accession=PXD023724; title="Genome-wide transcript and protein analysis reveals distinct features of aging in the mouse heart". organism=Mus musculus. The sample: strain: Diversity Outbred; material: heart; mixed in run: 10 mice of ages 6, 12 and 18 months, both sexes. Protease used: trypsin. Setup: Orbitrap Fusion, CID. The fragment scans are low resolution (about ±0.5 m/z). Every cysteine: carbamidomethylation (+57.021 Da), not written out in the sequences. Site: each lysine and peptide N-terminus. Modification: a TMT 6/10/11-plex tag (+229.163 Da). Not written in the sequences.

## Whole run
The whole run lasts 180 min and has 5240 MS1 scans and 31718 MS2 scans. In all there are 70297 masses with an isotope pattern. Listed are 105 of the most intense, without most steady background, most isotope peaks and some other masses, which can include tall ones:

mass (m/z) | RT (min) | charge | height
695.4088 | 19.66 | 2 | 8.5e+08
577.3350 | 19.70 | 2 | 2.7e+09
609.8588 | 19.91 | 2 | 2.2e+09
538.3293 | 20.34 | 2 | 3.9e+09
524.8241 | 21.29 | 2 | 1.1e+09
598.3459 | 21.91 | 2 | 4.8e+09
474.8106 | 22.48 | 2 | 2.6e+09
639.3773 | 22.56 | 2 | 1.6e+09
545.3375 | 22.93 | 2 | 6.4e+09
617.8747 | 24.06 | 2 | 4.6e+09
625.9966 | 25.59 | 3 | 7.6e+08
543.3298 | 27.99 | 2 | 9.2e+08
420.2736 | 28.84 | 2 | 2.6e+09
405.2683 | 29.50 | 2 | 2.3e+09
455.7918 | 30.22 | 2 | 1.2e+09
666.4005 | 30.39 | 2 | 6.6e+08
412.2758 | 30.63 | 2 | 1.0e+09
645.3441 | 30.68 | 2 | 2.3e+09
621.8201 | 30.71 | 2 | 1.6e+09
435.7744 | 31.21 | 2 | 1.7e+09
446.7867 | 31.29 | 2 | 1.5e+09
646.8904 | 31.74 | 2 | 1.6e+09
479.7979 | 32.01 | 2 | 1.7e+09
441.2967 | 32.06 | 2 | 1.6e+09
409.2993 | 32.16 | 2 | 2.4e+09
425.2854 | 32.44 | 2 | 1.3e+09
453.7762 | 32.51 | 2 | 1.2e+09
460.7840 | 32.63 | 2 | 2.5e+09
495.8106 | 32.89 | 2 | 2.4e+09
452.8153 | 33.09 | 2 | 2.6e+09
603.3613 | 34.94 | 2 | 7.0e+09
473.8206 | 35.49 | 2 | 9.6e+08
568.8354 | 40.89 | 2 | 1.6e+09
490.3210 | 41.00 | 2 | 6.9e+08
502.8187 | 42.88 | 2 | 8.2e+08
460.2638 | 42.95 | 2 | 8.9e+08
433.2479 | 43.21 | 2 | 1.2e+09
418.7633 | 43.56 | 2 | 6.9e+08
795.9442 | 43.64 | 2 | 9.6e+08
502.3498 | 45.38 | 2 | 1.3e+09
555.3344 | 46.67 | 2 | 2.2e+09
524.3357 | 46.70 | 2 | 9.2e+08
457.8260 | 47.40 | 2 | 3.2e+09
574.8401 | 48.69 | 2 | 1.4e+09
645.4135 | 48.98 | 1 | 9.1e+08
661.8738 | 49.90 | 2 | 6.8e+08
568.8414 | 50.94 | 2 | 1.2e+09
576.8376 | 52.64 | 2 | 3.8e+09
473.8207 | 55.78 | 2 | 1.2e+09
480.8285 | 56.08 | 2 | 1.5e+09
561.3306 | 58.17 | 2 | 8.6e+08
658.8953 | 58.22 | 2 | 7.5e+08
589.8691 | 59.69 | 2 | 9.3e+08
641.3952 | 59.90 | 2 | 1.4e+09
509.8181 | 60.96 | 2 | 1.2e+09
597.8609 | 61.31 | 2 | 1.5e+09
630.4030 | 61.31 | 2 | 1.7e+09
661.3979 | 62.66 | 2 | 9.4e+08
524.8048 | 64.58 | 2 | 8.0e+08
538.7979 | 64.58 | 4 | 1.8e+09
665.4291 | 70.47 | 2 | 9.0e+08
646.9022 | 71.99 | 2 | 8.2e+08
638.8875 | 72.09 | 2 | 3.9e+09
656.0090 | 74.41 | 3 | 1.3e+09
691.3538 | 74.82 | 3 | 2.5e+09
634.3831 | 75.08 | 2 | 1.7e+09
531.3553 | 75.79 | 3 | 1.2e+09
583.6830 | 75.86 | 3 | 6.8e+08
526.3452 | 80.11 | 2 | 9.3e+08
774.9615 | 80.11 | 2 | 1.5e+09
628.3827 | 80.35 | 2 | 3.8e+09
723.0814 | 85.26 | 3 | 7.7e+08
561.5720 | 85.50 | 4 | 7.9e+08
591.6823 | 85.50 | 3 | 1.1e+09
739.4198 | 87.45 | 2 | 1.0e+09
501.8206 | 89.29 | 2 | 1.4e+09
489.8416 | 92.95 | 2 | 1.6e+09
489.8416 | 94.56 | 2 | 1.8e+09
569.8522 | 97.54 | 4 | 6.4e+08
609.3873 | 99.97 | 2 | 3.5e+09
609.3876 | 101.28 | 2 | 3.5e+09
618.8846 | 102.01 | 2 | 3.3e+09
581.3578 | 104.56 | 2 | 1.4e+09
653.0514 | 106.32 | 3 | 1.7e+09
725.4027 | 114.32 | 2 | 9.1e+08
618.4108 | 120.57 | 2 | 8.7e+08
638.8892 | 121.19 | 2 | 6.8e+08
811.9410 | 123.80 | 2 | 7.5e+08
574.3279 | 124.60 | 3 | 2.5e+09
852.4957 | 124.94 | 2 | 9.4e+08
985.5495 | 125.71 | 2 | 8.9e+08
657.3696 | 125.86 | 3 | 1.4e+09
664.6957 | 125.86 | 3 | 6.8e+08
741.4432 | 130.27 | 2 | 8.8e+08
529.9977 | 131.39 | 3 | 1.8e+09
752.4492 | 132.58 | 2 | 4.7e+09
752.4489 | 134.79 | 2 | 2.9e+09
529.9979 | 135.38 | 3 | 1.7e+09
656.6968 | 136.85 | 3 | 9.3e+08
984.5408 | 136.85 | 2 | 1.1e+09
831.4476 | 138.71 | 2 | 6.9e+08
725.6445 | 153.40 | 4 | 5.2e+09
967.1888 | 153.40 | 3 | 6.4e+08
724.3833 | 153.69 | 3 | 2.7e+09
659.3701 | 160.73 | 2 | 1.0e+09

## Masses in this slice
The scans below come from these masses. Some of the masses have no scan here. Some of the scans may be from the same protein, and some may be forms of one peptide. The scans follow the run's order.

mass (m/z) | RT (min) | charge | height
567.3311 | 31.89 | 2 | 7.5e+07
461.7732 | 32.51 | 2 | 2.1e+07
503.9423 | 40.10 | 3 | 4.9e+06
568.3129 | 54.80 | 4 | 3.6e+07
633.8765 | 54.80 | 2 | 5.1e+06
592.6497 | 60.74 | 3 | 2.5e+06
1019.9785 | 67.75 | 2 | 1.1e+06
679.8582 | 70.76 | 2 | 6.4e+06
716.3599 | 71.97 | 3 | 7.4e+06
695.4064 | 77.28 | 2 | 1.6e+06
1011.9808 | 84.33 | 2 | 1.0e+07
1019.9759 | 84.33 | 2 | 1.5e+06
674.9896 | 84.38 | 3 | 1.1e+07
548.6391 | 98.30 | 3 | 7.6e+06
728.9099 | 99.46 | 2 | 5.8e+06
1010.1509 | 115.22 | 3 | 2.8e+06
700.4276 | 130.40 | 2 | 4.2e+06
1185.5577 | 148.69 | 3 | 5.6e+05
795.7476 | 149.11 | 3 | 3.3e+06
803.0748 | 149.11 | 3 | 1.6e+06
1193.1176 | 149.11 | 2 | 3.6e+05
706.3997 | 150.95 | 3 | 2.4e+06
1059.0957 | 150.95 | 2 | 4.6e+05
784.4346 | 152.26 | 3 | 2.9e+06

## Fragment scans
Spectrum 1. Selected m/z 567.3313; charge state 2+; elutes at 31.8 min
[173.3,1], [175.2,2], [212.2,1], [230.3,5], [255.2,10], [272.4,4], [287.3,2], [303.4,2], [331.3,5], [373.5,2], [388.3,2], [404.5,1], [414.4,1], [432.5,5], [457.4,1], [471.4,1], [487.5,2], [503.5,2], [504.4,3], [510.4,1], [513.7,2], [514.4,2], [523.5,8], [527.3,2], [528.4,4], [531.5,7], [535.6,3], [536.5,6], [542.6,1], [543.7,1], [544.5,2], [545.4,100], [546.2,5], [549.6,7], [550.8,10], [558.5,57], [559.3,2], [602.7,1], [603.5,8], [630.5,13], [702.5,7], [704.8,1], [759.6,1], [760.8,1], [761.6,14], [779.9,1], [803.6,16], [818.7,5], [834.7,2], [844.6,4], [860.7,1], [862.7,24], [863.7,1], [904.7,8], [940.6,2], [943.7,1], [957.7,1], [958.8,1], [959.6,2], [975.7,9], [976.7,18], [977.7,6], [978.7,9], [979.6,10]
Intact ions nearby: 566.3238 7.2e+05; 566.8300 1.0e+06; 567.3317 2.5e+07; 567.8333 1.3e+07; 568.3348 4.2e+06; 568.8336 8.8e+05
Interpreted peaks:
175.2  y(1)
255.2  y(2)-NH3
272.4  y(2)
303.4  a(1)
331.3  b(1)
373.5  y(3)
432.5  b(2)
504.4  y(4)
531.5  b(3)
558.5  prec-H2O++
603.5  y(5)
630.5  b(4)
702.5  y(6)
761.6  b(5)
803.6  y(7)
844.6  b(6)-H2O
862.7  b(6)
863.7  b(6) M+1
959.6  b(7)
Proposed sequence: TTVVMTPR
Assignment confidence: high
Source protein: Prothrombin (F2, P19221)

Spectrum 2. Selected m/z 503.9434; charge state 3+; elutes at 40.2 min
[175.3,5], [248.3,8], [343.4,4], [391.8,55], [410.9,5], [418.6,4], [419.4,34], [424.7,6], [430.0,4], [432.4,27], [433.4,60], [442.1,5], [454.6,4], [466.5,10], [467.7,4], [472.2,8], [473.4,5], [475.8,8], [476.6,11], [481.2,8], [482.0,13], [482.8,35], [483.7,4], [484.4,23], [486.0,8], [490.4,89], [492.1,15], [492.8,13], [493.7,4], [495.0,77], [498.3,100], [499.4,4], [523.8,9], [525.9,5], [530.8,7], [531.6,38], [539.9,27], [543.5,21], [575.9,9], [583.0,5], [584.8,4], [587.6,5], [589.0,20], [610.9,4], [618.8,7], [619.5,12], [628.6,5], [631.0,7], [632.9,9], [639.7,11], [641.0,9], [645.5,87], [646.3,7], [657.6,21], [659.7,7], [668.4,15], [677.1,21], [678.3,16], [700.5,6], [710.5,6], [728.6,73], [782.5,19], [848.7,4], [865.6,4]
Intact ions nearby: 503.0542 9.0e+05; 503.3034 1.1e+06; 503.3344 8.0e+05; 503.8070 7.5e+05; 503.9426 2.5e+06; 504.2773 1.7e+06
Interpreted peaks:
175.3  y(1)
343.4  b(1)
391.8  y(6)++
432.4  y(3)
433.4  b(6)++
484.4  y(8)++
490.4  b(7)++
498.3  prec-H2O+++
531.6  y(4)
539.9  b(8)++ or y(9)-H2O++
543.5  b(3)
632.9  b(9)++
645.5  y(5)
657.6  b(4)
728.6  b(5)
782.5  y(6)
865.6  b(6)
Proposed sequence: LAENAHNVWAR
Assignment confidence: high
Source protein: Ryanodine receptor 2 (Ryr2, E9Q401)

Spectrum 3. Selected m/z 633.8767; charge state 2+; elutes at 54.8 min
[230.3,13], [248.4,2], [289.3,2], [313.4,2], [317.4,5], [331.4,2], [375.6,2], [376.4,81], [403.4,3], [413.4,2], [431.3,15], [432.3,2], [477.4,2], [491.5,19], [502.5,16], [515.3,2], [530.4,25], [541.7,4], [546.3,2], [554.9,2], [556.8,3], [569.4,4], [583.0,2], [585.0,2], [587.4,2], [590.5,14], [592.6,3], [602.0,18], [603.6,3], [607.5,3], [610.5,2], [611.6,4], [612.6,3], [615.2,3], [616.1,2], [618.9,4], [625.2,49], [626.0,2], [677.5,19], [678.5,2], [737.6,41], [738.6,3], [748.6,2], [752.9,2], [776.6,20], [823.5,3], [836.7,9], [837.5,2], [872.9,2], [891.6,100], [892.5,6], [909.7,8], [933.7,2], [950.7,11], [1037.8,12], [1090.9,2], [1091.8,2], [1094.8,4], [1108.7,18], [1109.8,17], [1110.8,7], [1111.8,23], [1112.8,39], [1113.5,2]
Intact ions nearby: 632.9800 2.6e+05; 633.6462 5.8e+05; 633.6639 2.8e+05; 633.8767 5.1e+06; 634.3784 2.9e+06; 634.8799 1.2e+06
Interpreted peaks:
289.3  a(1)
317.4  b(1)
376.4  y(1)
403.4  a(2)
413.4  b(2)-H2O
431.3  b(2)
432.3  b(2) M+1
491.5  y(2)
502.5  a(3)
530.4  b(3)
590.5  y(3)
625.2  prec-H2O++
677.5  b(4)
678.5  b(4) M+1
737.6  y(4)
738.6  y(4) M+1
776.6  b(5)
836.7  y(5)
837.5  y(5) M+1
891.6  b(6)
892.5  b(6) M+1
950.7  y(6)
Proposed sequence: SNVFVDK
Assignment confidence: high
Source protein: Myeloid leukemia factor 1 (Mlf1, Q9QWV4)

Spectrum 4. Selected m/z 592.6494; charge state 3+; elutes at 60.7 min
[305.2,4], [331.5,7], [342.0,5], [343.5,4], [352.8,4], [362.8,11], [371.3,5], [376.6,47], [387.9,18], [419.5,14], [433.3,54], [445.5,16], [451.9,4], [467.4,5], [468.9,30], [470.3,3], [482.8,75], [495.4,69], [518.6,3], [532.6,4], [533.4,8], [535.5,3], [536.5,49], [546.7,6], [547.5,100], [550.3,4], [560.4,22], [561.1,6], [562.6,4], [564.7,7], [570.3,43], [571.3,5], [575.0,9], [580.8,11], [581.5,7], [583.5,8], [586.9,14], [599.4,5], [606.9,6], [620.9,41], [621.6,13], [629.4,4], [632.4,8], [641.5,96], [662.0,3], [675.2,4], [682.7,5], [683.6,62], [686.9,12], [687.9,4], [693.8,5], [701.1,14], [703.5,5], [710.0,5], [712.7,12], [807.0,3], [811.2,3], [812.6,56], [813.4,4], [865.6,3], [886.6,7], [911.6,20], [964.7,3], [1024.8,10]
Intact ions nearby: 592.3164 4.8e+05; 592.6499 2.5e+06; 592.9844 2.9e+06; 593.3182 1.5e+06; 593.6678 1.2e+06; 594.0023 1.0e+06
Interpreted peaks:
376.6  y(1)
433.3  b(5)++
467.4  a(2)
482.8  b(6)++
495.4  b(2)
536.5  y(2)
547.5  b(7)++
586.9  prec-H2O+++
620.9  b(8)++
641.5  y(8)++
683.6  y(3)
701.1  b(9)++ or y(9)-H2O++
812.6  y(4)
813.4  y(4) M+1
865.6  b(5)
911.6  y(5)
964.7  b(6)
1024.8  y(6)
Proposed sequence: QHPCLVEFCK
Assignment confidence: high
Source protein: Ryanodine receptor 2 (Ryr2, E9Q401)

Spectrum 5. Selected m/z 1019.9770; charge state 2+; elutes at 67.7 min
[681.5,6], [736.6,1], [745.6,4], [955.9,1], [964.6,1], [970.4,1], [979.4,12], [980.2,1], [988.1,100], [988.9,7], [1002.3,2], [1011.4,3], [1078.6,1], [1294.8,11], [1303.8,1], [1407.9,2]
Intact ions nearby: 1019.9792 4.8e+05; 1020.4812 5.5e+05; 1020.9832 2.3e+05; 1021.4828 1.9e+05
Interpreted peaks:
736.6  b(5)
745.6  y(5)
964.6  b(7)
1078.6  b(8)
1294.8  b(10)
1303.8  y(10)
1407.9  b(11)
Proposed sequence: SFGSQNNNTDIM(+15.99)FYR
Assignment confidence: fairly high
Source protein: Ryanodine receptor 2 (Ryr2, E9Q401)

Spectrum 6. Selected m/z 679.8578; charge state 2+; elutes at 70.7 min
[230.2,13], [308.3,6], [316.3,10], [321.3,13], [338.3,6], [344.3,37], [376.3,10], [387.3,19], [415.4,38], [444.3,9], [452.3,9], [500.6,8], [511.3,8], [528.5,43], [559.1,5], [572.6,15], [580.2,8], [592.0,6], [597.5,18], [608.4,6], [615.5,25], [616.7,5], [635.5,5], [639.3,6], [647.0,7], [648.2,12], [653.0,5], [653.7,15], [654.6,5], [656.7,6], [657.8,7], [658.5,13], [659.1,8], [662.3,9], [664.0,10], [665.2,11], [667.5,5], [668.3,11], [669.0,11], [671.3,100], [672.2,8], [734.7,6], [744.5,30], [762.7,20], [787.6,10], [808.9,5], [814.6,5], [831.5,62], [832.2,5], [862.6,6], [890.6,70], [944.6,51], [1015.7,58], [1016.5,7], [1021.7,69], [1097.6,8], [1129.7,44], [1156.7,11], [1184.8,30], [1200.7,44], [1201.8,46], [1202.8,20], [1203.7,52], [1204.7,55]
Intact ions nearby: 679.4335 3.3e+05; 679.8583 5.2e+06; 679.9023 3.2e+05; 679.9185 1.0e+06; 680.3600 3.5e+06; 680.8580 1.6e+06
Interpreted peaks:
316.3  a(1)
321.3  y(2)-NH3
338.3  y(2)
344.3  b(1)
387.3  a(2)
415.4  b(2)
452.3  y(3)-NH3
500.6  a(3)
511.3  b(3)-NH3
528.5  b(3)
597.5  b(4)-H2O or y(4)
615.5  b(4)
616.7  b(4) M+1
671.3  prec-H2O++
734.7  a(5)
744.5  y(5)
762.7  b(5)
814.6  y(6)-NH3
831.5  y(6)
862.6  a(6)
890.6  b(6)
944.6  y(7)
1015.7  y(8)
1016.5  y(8) M+1
1021.7  b(7)
1156.7  a(8)
1184.8  b(8)
Proposed sequence: NAISFQMYR
Assignment confidence: high
Source protein: Enoyl-CoA delta isomerase 2 (Eci2, Q9WUR2)

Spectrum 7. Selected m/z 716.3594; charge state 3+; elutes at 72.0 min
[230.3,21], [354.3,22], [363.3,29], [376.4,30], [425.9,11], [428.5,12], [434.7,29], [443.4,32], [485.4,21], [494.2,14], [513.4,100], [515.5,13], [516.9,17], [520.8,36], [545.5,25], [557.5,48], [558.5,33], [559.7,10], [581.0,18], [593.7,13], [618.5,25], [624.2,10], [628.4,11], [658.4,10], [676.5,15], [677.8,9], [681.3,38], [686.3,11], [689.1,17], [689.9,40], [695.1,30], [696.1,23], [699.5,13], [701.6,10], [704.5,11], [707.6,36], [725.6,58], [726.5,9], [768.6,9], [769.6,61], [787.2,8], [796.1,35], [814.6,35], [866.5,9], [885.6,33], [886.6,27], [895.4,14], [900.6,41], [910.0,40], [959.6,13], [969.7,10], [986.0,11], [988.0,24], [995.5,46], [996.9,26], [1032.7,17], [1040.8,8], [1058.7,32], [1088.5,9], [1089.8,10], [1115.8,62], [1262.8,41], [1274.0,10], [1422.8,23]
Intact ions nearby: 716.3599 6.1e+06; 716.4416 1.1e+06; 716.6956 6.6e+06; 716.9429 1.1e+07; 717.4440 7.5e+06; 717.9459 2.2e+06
Interpreted peaks:
363.3  y(4)++
376.4  y(1)
428.5  b(2)
443.4  y(5)++
485.4  b(7)-H2O++
513.4  y(2)
516.9  y(6)++
520.8  b(8)-H2O++
545.5  y(7)++
557.5  b(3)
581.0  y(8)++
628.4  y(3)
689.9  y(10)++
725.6  y(4)
726.5  y(4) M+1
769.6  b(5)
787.2  y(12)-H2O++
796.1  y(12)++
885.6  y(5)
900.6  b(6)
910.0  y(14)++
969.7  b(7)-H2O
1032.7  y(6)
1040.8  b(8)-H2O
1058.7  b(8)
1089.8  y(7)
1115.8  b(9)
1262.8  b(10)
1422.8  b(11)
Proposed sequence: VVEPDMSAGFCPDHK
Assignment confidence: high
Source protein: Ryanodine receptor 2 (Ryr2, E9Q401)

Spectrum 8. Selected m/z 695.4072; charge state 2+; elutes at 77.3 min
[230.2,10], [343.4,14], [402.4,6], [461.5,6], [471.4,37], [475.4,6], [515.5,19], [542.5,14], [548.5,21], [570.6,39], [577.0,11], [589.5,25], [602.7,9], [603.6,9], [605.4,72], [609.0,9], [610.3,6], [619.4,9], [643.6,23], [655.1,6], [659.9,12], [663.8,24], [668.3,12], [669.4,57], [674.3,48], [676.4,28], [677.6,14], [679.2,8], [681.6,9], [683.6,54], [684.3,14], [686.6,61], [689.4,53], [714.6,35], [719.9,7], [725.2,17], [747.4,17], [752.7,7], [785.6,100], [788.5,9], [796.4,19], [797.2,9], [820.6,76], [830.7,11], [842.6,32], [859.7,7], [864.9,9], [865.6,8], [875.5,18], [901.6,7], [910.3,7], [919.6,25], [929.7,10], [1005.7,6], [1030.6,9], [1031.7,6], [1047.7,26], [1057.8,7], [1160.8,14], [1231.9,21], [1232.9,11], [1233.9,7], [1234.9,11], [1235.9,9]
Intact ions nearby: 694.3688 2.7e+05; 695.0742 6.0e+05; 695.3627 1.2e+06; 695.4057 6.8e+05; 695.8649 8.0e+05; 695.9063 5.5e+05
Interpreted peaks:
343.4  b(1)
461.5  y(5)
471.4  b(2)
542.5  a(3)
570.6  b(3)
686.6  prec-H2O++
820.6  y(8)
830.7  b(5)
919.6  y(9)
929.7  b(6)
1030.6  y(10)-NH3
1031.7  y(10)-NH3 M+1
1047.7  y(10)
1057.8  b(8)
Proposed sequence: LQVPYVGASAR
Assignment confidence: high
Source protein: Adenine nucleotide translocase lysine N-methyltransferase (Antkmt, Q501J2)

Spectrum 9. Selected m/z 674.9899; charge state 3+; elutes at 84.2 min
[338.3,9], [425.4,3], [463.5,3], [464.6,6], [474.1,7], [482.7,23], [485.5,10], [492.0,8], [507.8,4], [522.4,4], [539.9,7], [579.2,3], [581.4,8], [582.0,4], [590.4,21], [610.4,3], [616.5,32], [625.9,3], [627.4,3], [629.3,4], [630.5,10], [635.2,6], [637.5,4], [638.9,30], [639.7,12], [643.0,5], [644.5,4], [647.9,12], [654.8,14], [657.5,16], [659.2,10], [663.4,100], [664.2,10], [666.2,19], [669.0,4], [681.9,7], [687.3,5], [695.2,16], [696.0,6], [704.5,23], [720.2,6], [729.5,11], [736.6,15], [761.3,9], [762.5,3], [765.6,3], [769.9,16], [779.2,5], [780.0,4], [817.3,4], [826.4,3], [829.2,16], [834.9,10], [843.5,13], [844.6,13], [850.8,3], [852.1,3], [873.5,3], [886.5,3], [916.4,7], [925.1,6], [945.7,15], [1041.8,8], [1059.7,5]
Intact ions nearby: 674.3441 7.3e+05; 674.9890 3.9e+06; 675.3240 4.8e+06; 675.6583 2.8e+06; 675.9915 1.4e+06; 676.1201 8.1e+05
Interpreted peaks:
338.3  y(2)
485.5  y(3)
539.9  b(8)++
590.4  b(9)++ or b(4)-H2O
616.5  y(4)
638.9  b(10)-H2O++
644.5  y(10)++
647.9  b(10)++
704.5  b(11)++
729.5  y(5)
736.6  b(5)
769.9  b(12)++
843.5  b(13)++
844.6  y(6)
925.1  b(14)++
945.7  y(7)
1059.7  y(8)
Proposed sequence: SFGSQNNNTDIMFYR
Assignment confidence: high
Source protein: Ryanodine receptor 2 (Ryr2, E9Q401)

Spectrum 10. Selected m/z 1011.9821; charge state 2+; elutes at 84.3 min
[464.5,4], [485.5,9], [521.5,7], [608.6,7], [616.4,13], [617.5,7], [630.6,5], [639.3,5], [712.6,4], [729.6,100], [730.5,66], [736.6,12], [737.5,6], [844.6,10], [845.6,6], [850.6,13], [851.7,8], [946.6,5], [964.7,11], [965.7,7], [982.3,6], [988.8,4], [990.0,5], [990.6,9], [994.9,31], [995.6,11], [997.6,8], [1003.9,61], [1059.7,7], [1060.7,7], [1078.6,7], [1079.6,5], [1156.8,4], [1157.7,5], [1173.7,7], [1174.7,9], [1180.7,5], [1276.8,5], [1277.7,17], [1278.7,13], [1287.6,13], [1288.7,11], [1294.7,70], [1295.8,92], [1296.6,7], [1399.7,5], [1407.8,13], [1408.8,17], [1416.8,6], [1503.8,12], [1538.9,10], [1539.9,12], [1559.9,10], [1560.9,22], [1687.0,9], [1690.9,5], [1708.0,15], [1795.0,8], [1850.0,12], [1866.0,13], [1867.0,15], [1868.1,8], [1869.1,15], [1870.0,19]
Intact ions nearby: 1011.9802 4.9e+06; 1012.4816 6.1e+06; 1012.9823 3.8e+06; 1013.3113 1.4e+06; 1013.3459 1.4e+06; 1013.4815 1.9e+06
Same neutral mass as scan 9, in a different charge state and at about the same time. Recurring here: scan 9's b(5), y(3), y(4), y(5), y(6) and y(8).
Interpreted peaks:
464.5  b(2)
485.5  y(3)
521.5  b(3)
608.6  b(4)
616.4  y(4)
617.5  y(4) M+1
712.6  y(5)-NH3
729.6  y(5)
736.6  b(5)
737.5  b(5) M+1
844.6  y(6)
845.6  y(6) M+1
850.6  b(6)
851.7  b(6) M+1
946.6  b(7)-H2O
964.7  b(7)
965.7  b(7) M+1
1059.7  y(8)
1060.7  b(8)-H2O
1078.6  b(8)
1079.6  b(8) M+1
1173.7  y(9)
1276.8  b(10)-H2O
1277.7  b(10)-NH3
1278.7  b(10)-NH3 M+1
1287.6  y(10)
1288.7  y(10) M+1
1294.7  b(10)
1407.8  b(11)
1538.9  b(12)
1559.9  y(13)
Proposed sequence: SFGSQNNNTDIMFYR
Assignment confidence: high
Source protein: Ryanodine receptor 2 (Ryr2, E9Q401)

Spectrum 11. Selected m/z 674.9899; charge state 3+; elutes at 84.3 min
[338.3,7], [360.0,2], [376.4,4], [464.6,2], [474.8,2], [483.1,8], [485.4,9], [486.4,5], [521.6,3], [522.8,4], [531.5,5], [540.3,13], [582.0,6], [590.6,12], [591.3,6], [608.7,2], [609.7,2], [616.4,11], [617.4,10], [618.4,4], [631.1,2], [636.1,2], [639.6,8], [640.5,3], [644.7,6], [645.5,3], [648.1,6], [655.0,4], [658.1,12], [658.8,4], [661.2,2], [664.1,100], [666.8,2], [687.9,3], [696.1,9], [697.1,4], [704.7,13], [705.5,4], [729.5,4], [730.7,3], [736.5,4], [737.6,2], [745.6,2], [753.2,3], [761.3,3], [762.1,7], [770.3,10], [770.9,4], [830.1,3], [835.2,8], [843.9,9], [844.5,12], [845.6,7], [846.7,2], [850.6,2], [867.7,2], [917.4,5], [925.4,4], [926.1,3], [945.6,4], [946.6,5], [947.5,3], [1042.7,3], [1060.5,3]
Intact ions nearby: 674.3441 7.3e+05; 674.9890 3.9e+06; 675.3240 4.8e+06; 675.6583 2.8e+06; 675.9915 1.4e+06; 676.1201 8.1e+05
Same precursor as scan 9 and at about the same time. The peaks in common include scan 9's b(12)++, b(13)++, y(2), y(3), y(4), y(5), y(6) and y(7).
Interpreted peaks:
338.3  y(2)
483.1  b(7)++
485.4  y(3)
590.6  b(9)++
616.4  y(4)
704.7  b(11)++
729.5  y(5)
736.5  b(5)
737.6  b(5) M+1
770.3  b(12)++
843.9  b(13)++
844.5  y(6)
845.6  y(6) M+1
850.6  b(6)
945.6  y(7)
Proposed sequence: SFGSQNNNTDIMFYR
Assignment confidence: high
Source protein: Ryanodine receptor 2 (Ryr2, E9Q401)

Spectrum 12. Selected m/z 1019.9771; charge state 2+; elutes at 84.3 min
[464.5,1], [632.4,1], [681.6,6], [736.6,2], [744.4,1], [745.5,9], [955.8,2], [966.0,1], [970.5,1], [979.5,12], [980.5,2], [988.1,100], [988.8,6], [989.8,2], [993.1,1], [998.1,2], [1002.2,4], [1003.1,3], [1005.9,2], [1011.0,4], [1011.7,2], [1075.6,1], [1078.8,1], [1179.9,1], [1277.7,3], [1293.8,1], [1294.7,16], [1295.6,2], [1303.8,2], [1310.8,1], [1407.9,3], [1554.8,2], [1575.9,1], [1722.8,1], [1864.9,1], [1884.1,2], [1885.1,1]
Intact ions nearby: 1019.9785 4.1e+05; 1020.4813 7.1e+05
The same precursor as scan 5, but 17 min later. The peaks in common include that scan's b(5), b(8), b(10), b(11) and y(5).
Interpreted peaks:
736.6  b(5)
745.5  y(5)
1011.0  prec-H2O++
1078.8  b(8)
1277.7  b(10)-NH3
1294.7  b(10)
1295.6  b(10) M+1
1407.9  b(11)
Proposed sequence: SFGSQNNNTDIM(+15.99)FYR
Assignment confidence: high
Source protein: Ryanodine receptor 2 (Ryr2, E9Q401)

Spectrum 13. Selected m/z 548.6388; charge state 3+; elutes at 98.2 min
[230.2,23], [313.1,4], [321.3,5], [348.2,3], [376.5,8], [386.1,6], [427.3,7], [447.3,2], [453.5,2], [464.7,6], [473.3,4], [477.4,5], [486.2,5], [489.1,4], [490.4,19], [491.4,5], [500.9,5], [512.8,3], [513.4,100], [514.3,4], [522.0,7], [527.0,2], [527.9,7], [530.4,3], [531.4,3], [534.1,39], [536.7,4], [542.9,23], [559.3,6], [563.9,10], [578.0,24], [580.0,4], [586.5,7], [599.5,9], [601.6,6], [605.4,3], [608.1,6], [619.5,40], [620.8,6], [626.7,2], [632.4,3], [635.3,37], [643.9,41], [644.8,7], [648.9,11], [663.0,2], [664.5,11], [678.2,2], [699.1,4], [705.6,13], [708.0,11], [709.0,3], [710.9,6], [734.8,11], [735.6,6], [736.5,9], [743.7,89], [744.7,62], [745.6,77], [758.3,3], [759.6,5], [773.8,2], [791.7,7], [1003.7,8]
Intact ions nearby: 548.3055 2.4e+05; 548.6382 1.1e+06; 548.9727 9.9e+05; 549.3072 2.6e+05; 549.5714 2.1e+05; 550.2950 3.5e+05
Interpreted peaks:
376.5  y(1)
490.4  y(2)
491.4  y(2) M+1
500.9  y(6)++
513.4  b(7)++
542.9  prec-H2O+++
578.0  b(8)++
601.6  y(3)-H2O
608.1  y(8)++
619.5  y(3)
635.3  b(9)++
664.5  y(9)++
791.7  b(5)
Proposed sequence: SITLFPDENK with a sodium ion in place of a proton (+21.982 Da); the site is not settled
Assignment confidence: fairly high
Source protein: Ryanodine receptor 2 (Ryr2, E9Q401)

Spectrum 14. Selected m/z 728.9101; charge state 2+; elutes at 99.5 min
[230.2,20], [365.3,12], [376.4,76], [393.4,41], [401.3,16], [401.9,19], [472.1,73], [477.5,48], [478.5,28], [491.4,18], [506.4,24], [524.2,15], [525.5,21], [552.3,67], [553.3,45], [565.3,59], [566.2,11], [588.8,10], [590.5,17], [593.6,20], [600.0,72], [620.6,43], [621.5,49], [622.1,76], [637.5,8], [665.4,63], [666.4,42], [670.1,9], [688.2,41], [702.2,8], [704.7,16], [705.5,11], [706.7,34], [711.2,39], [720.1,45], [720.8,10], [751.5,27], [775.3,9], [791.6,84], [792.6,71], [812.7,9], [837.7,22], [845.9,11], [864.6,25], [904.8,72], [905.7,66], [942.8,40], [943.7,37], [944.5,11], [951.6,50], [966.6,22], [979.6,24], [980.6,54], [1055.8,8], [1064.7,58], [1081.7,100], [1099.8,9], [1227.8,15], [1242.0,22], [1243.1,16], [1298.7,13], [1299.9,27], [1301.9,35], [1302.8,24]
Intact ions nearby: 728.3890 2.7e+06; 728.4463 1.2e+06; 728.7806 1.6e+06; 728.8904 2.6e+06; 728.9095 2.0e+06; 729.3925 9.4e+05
Interpreted peaks:
365.3  a(1)
376.4  y(1)
393.4  b(1)
491.4  y(2)
506.4  b(2)
565.3  a(3)
593.6  b(3)
620.6  y(3)
706.7  b(4)
720.1  prec-H2O++
751.5  y(4)
837.7  b(5)
864.6  y(5)
951.6  y(6)
966.6  b(6)
1064.7  y(7)
1081.7  b(7)
Proposed sequence: YLSLMEDK
Assignment confidence: high
Source protein: Ryanodine receptor 2 (Ryr2, E9Q401)

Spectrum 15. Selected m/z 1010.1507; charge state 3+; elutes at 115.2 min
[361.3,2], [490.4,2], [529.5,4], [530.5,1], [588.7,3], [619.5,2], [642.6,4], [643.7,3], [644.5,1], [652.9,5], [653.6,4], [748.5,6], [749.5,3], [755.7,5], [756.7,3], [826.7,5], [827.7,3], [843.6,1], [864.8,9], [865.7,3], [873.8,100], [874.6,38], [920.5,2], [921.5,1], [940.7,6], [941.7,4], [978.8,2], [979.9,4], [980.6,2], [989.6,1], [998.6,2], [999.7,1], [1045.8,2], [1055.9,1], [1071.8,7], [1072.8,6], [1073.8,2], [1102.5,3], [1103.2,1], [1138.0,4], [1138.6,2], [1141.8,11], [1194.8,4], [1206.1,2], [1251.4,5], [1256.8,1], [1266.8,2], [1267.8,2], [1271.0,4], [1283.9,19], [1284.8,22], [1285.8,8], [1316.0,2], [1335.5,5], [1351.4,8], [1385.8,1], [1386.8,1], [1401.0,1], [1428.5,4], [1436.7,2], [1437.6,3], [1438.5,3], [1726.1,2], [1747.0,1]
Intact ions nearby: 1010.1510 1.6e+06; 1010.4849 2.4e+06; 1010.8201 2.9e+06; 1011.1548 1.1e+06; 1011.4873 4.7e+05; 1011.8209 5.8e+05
Interpreted peaks:
361.3  y(3)
490.4  y(4)
529.5  b(3)
530.5  b(3) M+1
619.5  y(5)
642.6  b(4)
652.9  y(11)++
748.5  y(6)
749.5  y(6) M+1
755.7  b(5)
756.7  b(5) M+1
826.7  b(6)
827.7  b(6) M+1
864.8  y(15)-H2O++
873.8  y(15)++
920.5  y(8)
921.5  y(8) M+1
940.7  b(7)
941.7  b(7) M+1
1071.8  b(8)
1283.9  b(10)
Proposed sequence: VAELLANMPDPTQDEVRGDEEEGER
Assignment confidence: high
Source protein: Ryanodine receptor 2 (Ryr2, E9Q401)

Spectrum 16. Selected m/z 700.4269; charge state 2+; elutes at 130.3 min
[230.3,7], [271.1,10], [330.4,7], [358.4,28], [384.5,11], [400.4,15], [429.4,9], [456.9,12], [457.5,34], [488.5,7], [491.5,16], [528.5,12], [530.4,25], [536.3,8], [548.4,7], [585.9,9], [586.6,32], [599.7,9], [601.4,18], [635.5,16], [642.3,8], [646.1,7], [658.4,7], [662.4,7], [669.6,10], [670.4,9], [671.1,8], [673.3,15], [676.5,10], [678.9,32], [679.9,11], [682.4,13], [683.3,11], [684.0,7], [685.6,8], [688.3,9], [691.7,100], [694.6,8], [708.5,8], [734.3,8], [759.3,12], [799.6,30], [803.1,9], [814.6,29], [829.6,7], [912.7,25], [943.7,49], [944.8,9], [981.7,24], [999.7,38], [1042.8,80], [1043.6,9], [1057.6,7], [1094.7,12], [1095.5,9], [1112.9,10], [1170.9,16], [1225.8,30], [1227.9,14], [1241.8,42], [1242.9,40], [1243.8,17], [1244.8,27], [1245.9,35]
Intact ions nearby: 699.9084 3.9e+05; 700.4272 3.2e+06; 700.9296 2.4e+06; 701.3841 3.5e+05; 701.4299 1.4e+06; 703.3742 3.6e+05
Interpreted peaks:
330.4  a(1)
358.4  b(1)
384.5  y(3)-NH3
429.4  a(2)
457.5  b(2)
488.5  y(4)
586.6  b(3)
601.4  y(5)
691.7  prec-H2O++
799.6  b(5)
814.6  y(7)
912.7  b(6)
943.7  y(8)
944.8  y(8) M+1
981.7  b(7)-H2O
999.7  b(7)
1042.8  y(9)
1043.6  y(9) M+1
1094.7  b(8)-H2O
1095.5  b(8)-H2O M+1
1112.9  b(8)
1225.8  b(9)
Proposed sequence: QVENVLSLLR
Assignment confidence: high
Source protein: Adenine nucleotide translocase lysine N-methyltransferase (Antkmt, Q501J2)

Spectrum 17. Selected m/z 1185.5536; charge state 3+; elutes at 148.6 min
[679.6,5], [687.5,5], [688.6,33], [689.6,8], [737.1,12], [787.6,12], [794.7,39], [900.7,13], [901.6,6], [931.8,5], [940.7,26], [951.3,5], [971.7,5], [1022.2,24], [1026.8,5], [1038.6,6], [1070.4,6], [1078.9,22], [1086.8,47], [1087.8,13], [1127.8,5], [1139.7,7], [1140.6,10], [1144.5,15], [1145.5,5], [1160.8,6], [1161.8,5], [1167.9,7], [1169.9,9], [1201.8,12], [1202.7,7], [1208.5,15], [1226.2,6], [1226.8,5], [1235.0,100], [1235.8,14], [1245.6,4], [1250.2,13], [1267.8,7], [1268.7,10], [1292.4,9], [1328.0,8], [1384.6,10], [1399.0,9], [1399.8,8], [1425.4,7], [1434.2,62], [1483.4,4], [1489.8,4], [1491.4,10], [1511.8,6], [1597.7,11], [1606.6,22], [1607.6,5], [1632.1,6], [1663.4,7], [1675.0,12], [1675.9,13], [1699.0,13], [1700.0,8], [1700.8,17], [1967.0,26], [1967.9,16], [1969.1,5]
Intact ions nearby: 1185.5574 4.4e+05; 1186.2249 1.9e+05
Interpreted peaks: no ion series assigned
Proposed sequence: unidentified

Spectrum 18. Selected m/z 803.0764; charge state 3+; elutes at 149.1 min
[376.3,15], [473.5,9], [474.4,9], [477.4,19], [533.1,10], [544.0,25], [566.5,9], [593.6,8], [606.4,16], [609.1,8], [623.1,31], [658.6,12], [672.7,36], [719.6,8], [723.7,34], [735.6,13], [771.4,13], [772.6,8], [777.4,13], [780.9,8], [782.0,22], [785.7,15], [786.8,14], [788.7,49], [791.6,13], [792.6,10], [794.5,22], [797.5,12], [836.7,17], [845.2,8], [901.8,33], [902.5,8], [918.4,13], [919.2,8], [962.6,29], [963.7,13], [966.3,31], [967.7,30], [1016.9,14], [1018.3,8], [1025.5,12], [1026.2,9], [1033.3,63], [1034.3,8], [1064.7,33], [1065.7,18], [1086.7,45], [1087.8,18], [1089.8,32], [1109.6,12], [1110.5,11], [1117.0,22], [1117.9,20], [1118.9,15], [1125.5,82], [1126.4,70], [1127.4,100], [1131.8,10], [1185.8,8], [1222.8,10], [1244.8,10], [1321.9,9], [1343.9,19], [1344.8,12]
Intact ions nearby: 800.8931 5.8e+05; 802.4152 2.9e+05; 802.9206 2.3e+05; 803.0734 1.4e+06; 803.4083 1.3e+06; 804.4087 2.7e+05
Interpreted peaks: no ion series assigned
Proposed sequence: no confident match

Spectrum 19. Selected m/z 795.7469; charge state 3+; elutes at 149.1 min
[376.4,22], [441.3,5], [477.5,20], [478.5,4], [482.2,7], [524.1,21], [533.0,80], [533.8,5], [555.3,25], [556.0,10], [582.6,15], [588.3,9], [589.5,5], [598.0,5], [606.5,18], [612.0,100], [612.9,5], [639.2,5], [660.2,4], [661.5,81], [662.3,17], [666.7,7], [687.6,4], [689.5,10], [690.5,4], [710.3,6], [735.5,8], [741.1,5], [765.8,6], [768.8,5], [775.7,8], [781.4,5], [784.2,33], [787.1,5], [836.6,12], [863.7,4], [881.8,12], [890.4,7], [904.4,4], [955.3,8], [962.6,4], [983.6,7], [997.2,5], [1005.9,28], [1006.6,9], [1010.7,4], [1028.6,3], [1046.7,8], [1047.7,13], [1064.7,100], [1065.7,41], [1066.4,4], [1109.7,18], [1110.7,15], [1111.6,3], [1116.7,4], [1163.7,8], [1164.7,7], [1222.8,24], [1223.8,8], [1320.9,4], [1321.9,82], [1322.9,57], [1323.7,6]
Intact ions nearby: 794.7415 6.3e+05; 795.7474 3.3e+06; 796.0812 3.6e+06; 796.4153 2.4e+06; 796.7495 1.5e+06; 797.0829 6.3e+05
Interpreted peaks:
376.4  y(1)
477.5  y(2)
478.5  y(2) M+1
533.0  y(7)++
582.6  y(8)++
606.5  y(3)
612.0  b(8)++
639.2  y(9)++
661.5  b(9)++
735.5  y(4)
775.7  b(11)++
836.6  y(5)
955.3  b(14)++
962.6  b(6)
1005.9  b(15)++
1046.7  y(7)-H2O
1047.7  y(7)-NH3
1064.7  y(7)
1065.7  y(7) M+1
1109.7  b(7)
1110.7  b(7) M+1
1163.7  y(8)
1164.7  y(8) M+1
1222.8  b(8)
1223.8  b(8) M+1
1321.9  b(9)
1322.9  b(9) M+1
Proposed sequence: LMMNNEFIVPMTEETK
Assignment confidence: high
Source protein: Ryanodine receptor 2 (Ryr2, E9Q401)

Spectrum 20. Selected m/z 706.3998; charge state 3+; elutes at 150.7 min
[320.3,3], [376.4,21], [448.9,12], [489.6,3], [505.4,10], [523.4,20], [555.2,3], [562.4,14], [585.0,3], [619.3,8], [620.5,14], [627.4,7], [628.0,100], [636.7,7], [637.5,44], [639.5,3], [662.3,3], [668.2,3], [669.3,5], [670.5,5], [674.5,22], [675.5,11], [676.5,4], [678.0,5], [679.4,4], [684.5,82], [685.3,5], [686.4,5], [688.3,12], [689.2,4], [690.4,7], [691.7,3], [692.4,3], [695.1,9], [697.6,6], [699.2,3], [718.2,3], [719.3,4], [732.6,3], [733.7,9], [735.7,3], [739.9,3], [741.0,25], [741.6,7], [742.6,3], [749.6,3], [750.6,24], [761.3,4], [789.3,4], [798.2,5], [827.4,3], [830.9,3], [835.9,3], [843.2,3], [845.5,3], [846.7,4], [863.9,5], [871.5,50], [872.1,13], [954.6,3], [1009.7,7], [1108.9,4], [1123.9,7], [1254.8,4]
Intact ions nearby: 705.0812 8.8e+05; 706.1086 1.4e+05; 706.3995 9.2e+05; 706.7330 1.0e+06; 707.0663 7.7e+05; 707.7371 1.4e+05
Interpreted peaks:
376.4  y(1)
448.9  b(6)++
505.4  b(7)++ or y(2)-H2O
523.4  y(2)
555.2  y(7)++
562.4  b(8)++
620.5  y(3)-NH3
628.0  b(9)++
637.5  y(3)
639.5  b(4)
684.5  b(10)++
733.7  y(4)-NH3
741.0  b(11)++
750.6  y(4)
798.2  b(12)++
871.5  b(13)++
1009.7  b(7)
1108.9  y(7)
1254.8  b(9)
Proposed sequence: SPPQEQINMLLNFK
Assignment confidence: high
Source protein: Ryanodine receptor 2 (Ryr2, E9Q401)

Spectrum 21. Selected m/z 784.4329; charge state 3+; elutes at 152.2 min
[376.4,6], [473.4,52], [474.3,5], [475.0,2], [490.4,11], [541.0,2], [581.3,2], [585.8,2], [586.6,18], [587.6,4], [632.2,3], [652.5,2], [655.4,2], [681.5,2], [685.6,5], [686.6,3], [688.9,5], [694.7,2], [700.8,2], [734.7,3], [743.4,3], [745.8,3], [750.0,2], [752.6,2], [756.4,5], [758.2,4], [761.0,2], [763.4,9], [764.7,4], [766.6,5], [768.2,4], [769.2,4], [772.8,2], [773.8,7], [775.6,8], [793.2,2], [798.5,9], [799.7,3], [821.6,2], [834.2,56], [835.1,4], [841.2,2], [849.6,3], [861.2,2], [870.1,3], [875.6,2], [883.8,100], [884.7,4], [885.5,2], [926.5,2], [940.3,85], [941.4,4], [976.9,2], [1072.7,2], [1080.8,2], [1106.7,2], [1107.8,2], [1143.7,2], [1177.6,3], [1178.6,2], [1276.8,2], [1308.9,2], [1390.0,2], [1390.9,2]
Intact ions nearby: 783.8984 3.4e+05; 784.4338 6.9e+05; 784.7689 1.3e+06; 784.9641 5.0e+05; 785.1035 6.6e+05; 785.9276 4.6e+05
Interpreted peaks:
376.4  y(1)
473.4  y(2)
474.3  y(2) M+1
490.4  b(2)
586.6  y(3)
652.5  b(10)++
685.6  y(4)
798.5  b(12)++
834.2  b(13)++
883.8  b(14)++
940.3  b(15)++
1072.7  b(8)
1143.7  b(9)
Proposed sequence: FLPPPGYAACYEAVLPK
Assignment confidence: high
Source protein: Ryanodine receptor 2 (Ryr2, E9Q401)

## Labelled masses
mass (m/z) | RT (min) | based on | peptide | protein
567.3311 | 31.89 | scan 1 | TTVVMTPR | F2
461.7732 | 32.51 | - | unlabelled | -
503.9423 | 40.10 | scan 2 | LAENAHNVWAR | Ryr2
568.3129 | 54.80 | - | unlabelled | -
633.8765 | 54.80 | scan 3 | SNVFVDK | Mlf1
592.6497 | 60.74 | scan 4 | QHPCLVEFCK | Ryr2
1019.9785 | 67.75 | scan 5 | SFGSQNNNTDIM(+15.99)FYR | Ryr2
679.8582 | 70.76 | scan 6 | NAISFQMYR | Eci2
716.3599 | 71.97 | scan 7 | VVEPDMSAGFCPDHK | Ryr2
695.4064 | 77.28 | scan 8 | LQVPYVGASAR | Antkmt
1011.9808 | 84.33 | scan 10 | SFGSQNNNTDIMFYR | Ryr2
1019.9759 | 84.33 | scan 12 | SFGSQNNNTDIM(+15.99)FYR | Ryr2
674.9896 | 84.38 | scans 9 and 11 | SFGSQNNNTDIMFYR | Ryr2
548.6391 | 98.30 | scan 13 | SITLFPDENK + a sodium ion in place of a proton (+21.982 Da) (site open) | Ryr2
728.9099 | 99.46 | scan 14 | YLSLMEDK | Ryr2
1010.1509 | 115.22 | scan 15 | VAELLANMPDPTQDEVRGDEEEGER | Ryr2
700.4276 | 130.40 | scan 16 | QVENVLSLLR | Antkmt
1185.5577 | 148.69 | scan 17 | unlabelled | -
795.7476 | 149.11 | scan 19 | LMMNNEFIVPMTEETK | Ryr2
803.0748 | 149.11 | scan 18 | unlabelled | -
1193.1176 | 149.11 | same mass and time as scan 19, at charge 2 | LMMNNEFIVPMTEETK | Ryr2
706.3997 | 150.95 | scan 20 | SPPQEQINMLLNFK | Ryr2
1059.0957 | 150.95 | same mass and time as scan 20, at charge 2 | SPPQEQINMLLNFK | Ryr2
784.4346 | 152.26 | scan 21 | FLPPPGYAACYEAVLPK | Ryr2

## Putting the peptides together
- Scans 2, 4, 5, 7, 9, 10, 11, 12, 13, 14, 15, 19, 20 and 21: 10 peptides of Ryanodine receptor 2 (Ryr2, E9Q401). These scans cover residues 305-312, 813-829, 914-923, 999-1009, 1289-1303, 1720-1745, 1966-1979, 2450-2464 and 4326-4350 of its 4966 residues.
- Scans 8 and 16: 2 peptides of Adenine nucleotide translocase lysine N-methyltransferase (Antkmt, Q501J2). These scans cover residues 53-73 of its 229 residues.